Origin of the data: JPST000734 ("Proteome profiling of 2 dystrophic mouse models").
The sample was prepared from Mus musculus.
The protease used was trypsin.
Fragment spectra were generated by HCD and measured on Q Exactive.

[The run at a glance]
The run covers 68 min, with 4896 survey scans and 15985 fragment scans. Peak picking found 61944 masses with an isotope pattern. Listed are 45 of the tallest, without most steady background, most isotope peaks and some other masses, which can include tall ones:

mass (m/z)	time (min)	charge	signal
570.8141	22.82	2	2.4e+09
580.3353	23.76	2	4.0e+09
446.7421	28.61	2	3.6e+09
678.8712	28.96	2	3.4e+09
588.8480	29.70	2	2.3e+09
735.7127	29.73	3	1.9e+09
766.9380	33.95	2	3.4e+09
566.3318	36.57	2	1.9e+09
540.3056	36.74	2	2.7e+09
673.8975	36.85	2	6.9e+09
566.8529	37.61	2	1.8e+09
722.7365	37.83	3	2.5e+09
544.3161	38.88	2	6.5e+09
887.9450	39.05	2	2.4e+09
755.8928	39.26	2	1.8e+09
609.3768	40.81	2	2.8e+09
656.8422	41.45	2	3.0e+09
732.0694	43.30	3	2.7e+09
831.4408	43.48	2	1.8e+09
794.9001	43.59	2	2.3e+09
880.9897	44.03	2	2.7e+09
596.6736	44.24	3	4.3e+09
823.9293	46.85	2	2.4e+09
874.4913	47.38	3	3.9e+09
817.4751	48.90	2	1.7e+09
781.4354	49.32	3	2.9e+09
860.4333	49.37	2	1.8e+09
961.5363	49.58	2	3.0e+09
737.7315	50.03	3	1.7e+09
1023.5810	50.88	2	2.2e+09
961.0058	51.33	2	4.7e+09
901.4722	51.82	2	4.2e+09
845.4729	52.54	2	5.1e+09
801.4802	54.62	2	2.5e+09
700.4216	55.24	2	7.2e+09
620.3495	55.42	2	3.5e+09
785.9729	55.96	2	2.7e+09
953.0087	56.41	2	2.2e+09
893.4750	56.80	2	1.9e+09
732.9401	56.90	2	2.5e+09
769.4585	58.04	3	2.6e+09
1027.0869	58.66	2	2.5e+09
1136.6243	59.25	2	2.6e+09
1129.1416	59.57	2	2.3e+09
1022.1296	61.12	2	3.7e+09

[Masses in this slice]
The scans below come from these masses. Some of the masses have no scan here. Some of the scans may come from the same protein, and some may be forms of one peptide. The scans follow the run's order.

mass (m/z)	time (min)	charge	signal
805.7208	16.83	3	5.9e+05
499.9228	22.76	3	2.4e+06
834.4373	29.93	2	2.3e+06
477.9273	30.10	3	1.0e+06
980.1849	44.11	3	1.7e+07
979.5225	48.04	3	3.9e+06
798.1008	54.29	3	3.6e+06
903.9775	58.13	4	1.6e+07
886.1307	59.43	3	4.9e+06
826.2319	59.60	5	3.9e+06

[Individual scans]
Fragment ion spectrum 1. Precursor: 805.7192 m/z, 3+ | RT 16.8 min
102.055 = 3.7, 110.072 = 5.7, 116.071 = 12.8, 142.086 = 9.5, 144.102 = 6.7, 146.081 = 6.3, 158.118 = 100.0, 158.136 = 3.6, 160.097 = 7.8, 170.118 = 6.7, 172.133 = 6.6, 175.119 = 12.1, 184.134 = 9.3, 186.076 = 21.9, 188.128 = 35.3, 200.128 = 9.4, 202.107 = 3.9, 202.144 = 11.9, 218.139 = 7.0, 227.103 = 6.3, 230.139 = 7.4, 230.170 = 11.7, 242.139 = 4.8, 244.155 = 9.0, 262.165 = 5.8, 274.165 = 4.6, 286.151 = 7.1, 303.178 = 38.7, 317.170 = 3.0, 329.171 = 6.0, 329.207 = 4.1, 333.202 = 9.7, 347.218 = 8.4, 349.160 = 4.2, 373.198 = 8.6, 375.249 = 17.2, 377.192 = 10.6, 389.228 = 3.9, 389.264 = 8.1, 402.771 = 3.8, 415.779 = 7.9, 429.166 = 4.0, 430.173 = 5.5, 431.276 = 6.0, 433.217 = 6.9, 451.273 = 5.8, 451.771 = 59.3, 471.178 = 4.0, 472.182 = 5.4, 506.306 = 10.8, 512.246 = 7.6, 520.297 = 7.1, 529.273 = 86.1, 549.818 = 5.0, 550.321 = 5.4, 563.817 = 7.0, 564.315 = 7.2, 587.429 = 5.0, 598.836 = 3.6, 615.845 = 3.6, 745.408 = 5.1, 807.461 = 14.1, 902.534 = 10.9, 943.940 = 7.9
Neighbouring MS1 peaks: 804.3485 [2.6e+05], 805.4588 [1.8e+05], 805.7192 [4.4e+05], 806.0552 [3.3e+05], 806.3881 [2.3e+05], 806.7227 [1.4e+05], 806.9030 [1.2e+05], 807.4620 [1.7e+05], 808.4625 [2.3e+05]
Leading candidate: [+229.1629]-K[+229.1629]E[+14.0157]GDHSSQEGDEDPEQR (prob. 30%); [+229.1629]-K[+229.1629]EGD[+14.0157]HSSQEGDEDPEQR (prob. 5%)
What each peak is under the best match: y4 (529.27); b4++ (451.77); y2 (303.18); y1 (175.12); tag ion (230.17); b4 (902.53); b13++ (943.94); y4-NH3 (512.25); b6++ iso1 (564.32); y2-NH3 (286.15); b5++ (520.30); b6++ (563.82); immonium H (110.07); b1 (587.43); immonium E (102.06)

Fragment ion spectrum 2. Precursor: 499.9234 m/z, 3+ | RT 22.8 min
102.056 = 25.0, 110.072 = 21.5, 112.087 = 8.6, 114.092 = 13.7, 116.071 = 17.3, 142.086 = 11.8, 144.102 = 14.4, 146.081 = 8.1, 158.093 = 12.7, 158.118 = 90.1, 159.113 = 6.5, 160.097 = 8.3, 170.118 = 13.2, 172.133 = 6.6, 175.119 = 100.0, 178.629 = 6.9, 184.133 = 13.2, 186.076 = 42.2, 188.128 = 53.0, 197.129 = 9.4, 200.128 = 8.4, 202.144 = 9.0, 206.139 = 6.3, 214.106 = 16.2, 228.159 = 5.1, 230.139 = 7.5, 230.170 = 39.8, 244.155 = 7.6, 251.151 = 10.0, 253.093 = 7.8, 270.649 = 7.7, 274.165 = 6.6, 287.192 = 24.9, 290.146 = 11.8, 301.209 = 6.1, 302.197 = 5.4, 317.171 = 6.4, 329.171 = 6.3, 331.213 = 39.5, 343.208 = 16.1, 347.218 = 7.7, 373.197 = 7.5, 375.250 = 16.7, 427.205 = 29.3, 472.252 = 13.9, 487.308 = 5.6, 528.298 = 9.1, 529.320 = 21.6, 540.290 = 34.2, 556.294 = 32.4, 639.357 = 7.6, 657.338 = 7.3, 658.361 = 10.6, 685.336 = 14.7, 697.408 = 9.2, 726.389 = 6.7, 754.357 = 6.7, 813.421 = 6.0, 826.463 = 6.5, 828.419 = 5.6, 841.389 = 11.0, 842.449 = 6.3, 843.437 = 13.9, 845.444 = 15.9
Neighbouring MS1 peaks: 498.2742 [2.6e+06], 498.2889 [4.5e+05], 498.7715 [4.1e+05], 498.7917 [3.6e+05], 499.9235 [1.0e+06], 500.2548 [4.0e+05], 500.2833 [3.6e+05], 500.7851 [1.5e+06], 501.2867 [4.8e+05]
Leading candidate: [+229.1629]-GPN[+0.9840]GESSVIHDR (prob. 90%)
What each peak is: y1 (175.12); tag ion (230.17); y4 (540.29); b4 (556.29); y3 (427.21); immonium E (102.06); b1 (287.19); immonium H (110.07); y3++ (214.11); b5 (685.34); y1-NH3 (158.09); y2 (290.15); b7-H2O (841.39); a4 (528.30); immonium R-NH3 (112.09); y4++ (270.65); y5 (639.36); a5 (657.34); b6-H2O (754.36); y6 (726.39); y7 (813.42)

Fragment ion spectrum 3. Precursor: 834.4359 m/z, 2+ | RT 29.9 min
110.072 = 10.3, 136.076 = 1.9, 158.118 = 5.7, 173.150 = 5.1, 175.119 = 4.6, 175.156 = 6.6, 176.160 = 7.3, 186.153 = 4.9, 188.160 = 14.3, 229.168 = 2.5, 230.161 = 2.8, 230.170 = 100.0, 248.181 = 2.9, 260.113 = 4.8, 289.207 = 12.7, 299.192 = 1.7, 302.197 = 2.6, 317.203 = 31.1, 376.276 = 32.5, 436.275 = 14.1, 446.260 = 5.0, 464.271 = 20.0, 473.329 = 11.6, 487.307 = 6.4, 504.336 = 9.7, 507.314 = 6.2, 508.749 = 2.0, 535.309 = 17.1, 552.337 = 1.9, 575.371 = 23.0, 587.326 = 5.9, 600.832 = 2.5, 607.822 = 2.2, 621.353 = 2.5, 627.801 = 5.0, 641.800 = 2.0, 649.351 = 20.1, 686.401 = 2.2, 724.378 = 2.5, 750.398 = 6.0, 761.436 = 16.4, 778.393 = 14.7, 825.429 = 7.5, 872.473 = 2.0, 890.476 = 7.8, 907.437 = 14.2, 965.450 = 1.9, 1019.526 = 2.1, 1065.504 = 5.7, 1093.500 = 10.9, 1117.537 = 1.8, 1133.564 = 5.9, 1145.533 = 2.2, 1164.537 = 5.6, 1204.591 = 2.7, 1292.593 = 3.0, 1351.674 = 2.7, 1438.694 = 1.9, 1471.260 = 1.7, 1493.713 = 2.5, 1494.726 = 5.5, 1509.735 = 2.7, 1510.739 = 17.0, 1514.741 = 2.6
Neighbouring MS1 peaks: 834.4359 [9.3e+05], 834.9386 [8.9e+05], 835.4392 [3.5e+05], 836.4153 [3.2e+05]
Leading candidate: [+229.1629]-SFANEEGEAQK[+229.1629] (prob. 99%)
What each peak is: tag ion (230.17); y1 (376.28); b1 (317.20); y3 (575.37); b4 (649.35); b2 (464.27); b3 (535.31); y5 (761.44); b5 (778.39); b6 (907.44); a2 (436.28); a1 (289.21); b8 (1093.50); y2 (504.34); y6 (890.48); precursor-H2O++ (825.43); y2-NH3 (487.31); a3 (507.31); a5 (750.40); y8 (1133.56); a8 (1065.50); b9 (1164.54); b2-H2O (446.26); b10 (1292.59); y9 (1204.59); y10 (1351.67); a4 (621.35); y4-H2O (686.40); y7 (1019.53); y6-H2O (872.47)

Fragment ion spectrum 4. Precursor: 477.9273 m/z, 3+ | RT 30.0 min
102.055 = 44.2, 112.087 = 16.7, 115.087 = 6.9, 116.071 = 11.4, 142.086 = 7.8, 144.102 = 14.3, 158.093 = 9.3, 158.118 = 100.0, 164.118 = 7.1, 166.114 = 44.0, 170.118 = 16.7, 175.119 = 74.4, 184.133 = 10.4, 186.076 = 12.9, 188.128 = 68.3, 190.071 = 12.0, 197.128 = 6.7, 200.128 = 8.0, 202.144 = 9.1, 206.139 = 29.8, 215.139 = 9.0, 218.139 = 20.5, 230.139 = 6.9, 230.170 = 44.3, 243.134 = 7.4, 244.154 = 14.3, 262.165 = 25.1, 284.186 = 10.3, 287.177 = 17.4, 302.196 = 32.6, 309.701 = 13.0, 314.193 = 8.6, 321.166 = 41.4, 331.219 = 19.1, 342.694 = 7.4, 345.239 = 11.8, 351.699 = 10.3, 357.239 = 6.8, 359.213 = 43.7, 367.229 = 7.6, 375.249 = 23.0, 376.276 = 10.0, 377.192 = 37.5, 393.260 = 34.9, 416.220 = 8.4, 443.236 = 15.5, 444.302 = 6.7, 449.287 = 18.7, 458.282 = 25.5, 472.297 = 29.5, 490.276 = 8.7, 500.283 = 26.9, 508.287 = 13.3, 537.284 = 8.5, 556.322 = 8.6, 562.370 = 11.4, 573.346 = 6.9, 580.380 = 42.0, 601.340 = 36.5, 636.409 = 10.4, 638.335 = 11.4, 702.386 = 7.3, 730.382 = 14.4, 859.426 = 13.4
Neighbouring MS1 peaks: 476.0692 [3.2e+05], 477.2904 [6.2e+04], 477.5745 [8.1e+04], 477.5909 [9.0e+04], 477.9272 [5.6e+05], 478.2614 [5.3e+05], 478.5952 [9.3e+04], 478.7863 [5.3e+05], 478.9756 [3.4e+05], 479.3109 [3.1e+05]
Leading candidate: [+229.1629]-ELEEEIERR (prob. 99%)
What each peak is: y1 (175.12); tag ion (230.17); immonium E (102.06); y2++ (166.11); b1 (359.21); b3 (601.34); b2 (472.30); y2 (331.22); y4++ (287.18); immonium R-NH3 (112.09); y3-NH3 (443.24); b4 (730.38); b5 (859.43); y5++ (351.70); y1-NH3 (158.09); y2-NH3 (314.19); y4-NH3 (556.32); y8++ (537.28); y6++ (416.22); y5-H2O++ (342.69); y5 (702.39); y4 (573.35); a2 (444.30)

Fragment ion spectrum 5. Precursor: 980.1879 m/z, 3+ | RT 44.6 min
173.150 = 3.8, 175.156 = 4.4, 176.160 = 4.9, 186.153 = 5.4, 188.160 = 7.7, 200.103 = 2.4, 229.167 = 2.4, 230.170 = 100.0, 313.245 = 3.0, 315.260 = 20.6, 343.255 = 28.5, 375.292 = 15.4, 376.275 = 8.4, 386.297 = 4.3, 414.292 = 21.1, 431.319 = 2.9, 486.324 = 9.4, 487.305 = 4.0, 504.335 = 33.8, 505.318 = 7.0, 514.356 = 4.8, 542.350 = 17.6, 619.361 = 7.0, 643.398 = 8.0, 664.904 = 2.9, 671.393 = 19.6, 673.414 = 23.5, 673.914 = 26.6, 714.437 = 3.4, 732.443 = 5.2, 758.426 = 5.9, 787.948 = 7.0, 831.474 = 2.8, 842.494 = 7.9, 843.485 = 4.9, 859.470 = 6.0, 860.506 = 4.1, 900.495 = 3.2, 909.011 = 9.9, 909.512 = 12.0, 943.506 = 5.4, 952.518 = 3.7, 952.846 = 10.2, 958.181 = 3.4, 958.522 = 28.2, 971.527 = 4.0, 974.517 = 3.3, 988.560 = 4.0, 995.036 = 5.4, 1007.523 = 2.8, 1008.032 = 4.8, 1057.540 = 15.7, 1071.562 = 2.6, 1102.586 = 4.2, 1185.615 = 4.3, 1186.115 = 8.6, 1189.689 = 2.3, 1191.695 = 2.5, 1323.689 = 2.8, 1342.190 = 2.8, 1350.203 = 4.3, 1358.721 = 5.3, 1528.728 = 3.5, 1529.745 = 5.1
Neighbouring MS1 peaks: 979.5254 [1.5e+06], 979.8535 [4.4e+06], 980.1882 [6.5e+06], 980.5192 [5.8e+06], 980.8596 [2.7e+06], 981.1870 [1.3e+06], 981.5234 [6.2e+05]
Leading candidate: unidentified

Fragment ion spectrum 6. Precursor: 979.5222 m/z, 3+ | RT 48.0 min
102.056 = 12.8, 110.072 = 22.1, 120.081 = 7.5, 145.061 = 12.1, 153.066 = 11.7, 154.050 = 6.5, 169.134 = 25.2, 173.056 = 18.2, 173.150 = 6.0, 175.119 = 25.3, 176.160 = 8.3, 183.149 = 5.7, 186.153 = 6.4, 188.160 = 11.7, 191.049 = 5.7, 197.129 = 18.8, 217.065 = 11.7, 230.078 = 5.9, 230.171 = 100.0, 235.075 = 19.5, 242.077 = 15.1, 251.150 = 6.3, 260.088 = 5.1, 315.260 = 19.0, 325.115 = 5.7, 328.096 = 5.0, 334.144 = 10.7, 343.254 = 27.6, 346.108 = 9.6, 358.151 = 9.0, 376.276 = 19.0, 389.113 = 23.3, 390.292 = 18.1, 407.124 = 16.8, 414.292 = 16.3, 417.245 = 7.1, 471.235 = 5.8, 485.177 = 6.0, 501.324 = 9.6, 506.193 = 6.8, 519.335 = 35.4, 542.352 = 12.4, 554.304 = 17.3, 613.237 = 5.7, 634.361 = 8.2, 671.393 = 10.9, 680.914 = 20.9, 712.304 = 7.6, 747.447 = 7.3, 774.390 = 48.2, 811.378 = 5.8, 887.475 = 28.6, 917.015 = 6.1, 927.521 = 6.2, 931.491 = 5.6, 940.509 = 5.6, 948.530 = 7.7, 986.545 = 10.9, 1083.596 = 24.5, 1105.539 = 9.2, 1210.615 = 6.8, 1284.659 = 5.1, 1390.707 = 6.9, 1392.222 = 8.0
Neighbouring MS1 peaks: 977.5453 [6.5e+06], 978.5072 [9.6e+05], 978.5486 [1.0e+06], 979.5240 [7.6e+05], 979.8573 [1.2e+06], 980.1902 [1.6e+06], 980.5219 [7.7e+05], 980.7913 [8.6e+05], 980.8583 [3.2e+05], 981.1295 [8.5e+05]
Leading candidate: [+229.1629]-LAQESTMDVE[+14.0157]NDK[+229.1629]QQLDE[+14.0157]K[+229.1629] (prob. 70%); [+229.1629]-LAQESTMDVEND[+14.0157]K[+229.1629]QQLDE[+14.0157]K[+229.1629] (prob. 15%)
What each peak is under the best match: tag ion (230.17); y2 (519.34); b1 (343.25); y7++ (680.91); y1 (376.28); a1 (315.26); b2 (414.29); immonium E (102.06); b3 (542.35); b4 (671.39); y6-NH3 (986.55); y2-H2O (501.32); b8 (1105.54); y3 (634.36); y4 (747.45)

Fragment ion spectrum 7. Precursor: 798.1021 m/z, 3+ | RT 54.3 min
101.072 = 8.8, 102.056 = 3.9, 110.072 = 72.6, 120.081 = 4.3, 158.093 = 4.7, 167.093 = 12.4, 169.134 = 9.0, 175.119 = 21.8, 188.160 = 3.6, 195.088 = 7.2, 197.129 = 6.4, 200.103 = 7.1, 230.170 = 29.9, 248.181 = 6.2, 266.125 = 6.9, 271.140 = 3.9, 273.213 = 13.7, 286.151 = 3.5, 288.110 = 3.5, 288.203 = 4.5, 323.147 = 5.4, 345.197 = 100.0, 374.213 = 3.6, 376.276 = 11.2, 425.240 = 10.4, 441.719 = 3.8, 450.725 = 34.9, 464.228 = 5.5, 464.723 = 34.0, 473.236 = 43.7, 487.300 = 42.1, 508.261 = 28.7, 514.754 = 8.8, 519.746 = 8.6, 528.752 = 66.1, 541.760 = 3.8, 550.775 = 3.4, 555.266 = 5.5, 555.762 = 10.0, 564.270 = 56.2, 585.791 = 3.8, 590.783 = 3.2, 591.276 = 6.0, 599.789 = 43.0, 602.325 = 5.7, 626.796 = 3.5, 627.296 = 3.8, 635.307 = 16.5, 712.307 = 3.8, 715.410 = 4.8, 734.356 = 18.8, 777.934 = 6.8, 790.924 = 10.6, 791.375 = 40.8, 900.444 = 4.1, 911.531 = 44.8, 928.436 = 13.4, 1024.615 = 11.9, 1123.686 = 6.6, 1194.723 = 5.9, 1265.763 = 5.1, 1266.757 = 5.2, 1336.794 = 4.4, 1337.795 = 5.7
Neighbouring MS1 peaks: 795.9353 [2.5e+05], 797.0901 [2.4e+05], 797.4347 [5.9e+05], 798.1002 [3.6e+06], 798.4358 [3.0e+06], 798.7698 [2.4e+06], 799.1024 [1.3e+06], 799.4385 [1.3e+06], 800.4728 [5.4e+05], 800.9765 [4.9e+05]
Leading candidate: [+229.1629]-N[+0.9840]YPEGHQAAAVLPVLDLAQR (prob. 99%)
What each peak is: b1 (345.20); immonium H (110.07); b7++ (528.75); b8++ (564.27); y8 (911.53); b9++ (599.79); y4 (487.30); b5 (791.38); b6++ (464.72); tag ion (230.17); b2 (508.26); y1 (175.12); b4 (734.36); b10++ (635.31); b6 (928.44); int. GH-CO (167.09); y9 (1024.62); int. PVLD (425.24); b8-NH3++ (555.76); int. PV-CO (169.13); immonium Q (101.07); b7-H2O++ (519.75); int. GH (195.09); int. QA (200.10); int. HQ (266.13); y10 (1123.69); int. PV (197.13); b9-NH3++ (591.28); y11 (1194.72); y13 iso1 (1337.80); y5 (602.33); b8-H2O++ (555.27); int. GHQ (323.15); y12 iso1 (1266.76); y12 (1265.76); y6 (715.41); y1-NH3 (158.09); y13 (1336.79); a6 (900.44); immonium E (102.06); int. QAA (271.14); b10-NH3++ iso1 (627.30); y3 (374.21); y2-NH3 (286.15); b10-NH3++ (626.80); b9-H2O++ (590.78)

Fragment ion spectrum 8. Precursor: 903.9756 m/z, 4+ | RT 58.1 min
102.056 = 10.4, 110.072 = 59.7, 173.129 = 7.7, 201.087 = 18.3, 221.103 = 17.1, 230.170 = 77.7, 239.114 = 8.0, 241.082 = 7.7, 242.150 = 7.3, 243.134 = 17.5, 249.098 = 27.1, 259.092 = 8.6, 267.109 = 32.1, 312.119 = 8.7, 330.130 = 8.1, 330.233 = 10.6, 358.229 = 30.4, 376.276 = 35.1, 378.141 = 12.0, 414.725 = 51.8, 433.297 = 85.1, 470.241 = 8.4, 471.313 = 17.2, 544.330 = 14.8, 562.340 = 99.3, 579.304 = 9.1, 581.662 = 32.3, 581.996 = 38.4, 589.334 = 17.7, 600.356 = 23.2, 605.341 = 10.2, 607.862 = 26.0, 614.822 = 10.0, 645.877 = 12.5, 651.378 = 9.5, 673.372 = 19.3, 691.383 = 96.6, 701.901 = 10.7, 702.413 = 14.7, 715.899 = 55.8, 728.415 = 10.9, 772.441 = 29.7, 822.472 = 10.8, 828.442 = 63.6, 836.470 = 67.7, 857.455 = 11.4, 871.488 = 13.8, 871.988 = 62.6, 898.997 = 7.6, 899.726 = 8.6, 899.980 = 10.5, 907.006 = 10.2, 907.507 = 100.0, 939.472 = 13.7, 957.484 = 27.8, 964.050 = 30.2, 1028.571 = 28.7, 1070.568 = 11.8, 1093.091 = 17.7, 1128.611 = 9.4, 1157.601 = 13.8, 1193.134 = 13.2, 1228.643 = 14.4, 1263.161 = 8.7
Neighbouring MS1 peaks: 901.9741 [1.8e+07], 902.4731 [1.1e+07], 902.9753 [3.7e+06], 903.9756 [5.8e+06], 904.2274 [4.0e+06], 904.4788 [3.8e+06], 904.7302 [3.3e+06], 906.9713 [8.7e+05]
Leading candidate: [+229.1629]-QIEQEK[+229.1629]SELQAALEEAEASLEHEEGK[+229.1629] (prob. 99%)
What each peak is: b12++ (907.51); y3 (562.34); y4 (691.38); y2 (433.30); tag ion (230.17); b10++ (836.47); y5 (828.44); b11++ (871.99); immonium H (110.07); b8++ (715.90); y5++ (414.73); y1 (376.28); int. EH (267.11); b1 (358.23); b13++ (964.05); b9++ (772.44); b14++ (1028.57); y6 (957.48); int. EH-H2O (249.10); b6++ (607.86); b3 (600.36); y4-H2O (673.37); int. EA (201.09); b15++ (1093.09); int. IE (243.13); b2 (471.31); y3-H2O (544.33); y9 (1228.64); y8 (1157.60); y6-H2O (939.47); b17++ (1193.13); y7 (1070.57); b5 (857.46); b4 (728.42); a1 (330.23); precursor-NH3++++ iso1 (899.98); immonium E (102.06); y9++ (614.82); b7++ (651.38); b16++ (1128.61); y8++ (579.30); int. EEA-H2O (312.12); b19-H2O++ (1263.16); int. EE (259.09); precursor-NH3++++ (899.73); y6-H2O++ (470.24); int. EEA (330.13); int. EH-CO (239.11); int. EE-H2O (241.08); b12-NH3++ (899.00); int. LQ (242.15)

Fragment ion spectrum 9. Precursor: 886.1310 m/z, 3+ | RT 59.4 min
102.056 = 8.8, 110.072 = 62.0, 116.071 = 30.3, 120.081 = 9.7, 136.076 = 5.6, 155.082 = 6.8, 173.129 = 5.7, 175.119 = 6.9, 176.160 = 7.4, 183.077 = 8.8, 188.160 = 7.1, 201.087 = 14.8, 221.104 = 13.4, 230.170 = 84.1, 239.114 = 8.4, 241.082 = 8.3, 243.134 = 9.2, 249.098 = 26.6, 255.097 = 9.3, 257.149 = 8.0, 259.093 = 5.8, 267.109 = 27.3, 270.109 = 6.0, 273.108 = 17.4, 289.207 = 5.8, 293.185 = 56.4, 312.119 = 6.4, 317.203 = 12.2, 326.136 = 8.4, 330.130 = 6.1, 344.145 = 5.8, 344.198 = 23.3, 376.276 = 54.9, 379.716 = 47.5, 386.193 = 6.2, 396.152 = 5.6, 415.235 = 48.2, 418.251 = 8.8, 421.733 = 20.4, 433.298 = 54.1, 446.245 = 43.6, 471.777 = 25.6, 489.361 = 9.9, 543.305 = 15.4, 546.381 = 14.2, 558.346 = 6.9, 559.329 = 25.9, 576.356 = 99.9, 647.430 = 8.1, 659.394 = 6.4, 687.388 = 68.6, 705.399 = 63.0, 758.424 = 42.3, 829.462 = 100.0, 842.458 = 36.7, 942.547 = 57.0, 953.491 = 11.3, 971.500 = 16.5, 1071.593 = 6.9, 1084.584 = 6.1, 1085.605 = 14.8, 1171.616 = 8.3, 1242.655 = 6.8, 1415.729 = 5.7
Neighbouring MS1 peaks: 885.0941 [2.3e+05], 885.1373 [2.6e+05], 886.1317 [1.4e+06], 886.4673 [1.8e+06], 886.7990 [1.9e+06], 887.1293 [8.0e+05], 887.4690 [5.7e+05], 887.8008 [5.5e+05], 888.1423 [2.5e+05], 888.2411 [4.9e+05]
Leading candidate: [+229.1629]-SELQAALE[+14.0157]EAEASLEHEE[+14.0157]GK[+229.1629] (prob. 85%)
What each peak is: b6 (829.46); y3 (576.36); tag ion (230.17); b4 (687.39); y4 (705.40); immonium H (110.07); b7 (942.55); y1 (376.28); y2 (433.30); b2 (446.25); b5 (758.42); y5 (842.46); int. EH (267.11); int. EH-H2O (249.10); b3 (559.33); y4-H2O++ (344.20); y5++ (421.73); int. E[+14.0157]E (273.11); y6 (971.50); b8 (1085.61); int. EA (201.09); b1 (317.20); y6-H2O (953.49); int. E[+14.0157]E-H2O (255.10); int. EL (243.13); immonium E (102.06); a2 (418.25); int. EA-H2O (183.08); int. E[+14.0157]EA-H2O (326.14); int. EH-CO (239.11); y8 (1171.62); int. LE[+14.0157] (257.15); y3-H2O (558.35); y9 (1242.66); int. EAE-H2O (312.12); a4 (659.39); int. LE[+14.0157]E (386.19); int. EAE (330.13); y7 (1084.58); a1 (289.21); int. E[+14.0157]EA (344.15); int. EHE (396.15)

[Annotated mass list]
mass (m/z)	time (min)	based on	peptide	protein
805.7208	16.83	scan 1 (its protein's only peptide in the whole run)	[+229.1629]-K[+229.1629]E[+14.0157]GDHSSQEGDEDPEQR (only a guess)	Hrc, if the peptide is right (rests on one peptide)
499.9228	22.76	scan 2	[+229.1629]-GPN[+0.9840]GESSVIHDR	Ppl
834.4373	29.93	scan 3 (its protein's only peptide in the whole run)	[+229.1629]-SFANEEGEAQK[+229.1629]	Tap1 (rests on one peptide)
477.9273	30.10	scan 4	[+229.1629]-ELEEEIERR	Ppl
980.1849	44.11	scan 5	unlabelled	-
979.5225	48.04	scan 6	[+229.1629]-LAQESTMDVE[+14.0157]NDK[+229.1629]QQLDE[+14.0157]K[+229.1629] (site uncertain)	Myh1
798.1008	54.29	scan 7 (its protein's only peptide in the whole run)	[+229.1629]-N[+0.9840]YPEGHQAAAVLPVLDLAQR	Ndufv2 (rests on one peptide)
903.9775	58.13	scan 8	[+229.1629]-QIEQEK[+229.1629]SELQAALEEAEASLEHEEGK[+229.1629]	Myh1
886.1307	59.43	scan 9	[+229.1629]-SELQAALE[+14.0157]EAEASLEHEE[+14.0157]GK[+229.1629]	Myh1
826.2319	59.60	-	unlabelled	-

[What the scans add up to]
- Scans 2 and 4: 2 peptides of Periplakin (Ppl, Q9R269). These scans cover residues 896-904 and 1701-1712 of its 1755 residues.
- Scans 6, 8 and 9: 3 peptides of Myosin-1 (Myh1, Q5SX40). These scans cover residues 1068-1086 and 1539-1564 of its 1942 residues.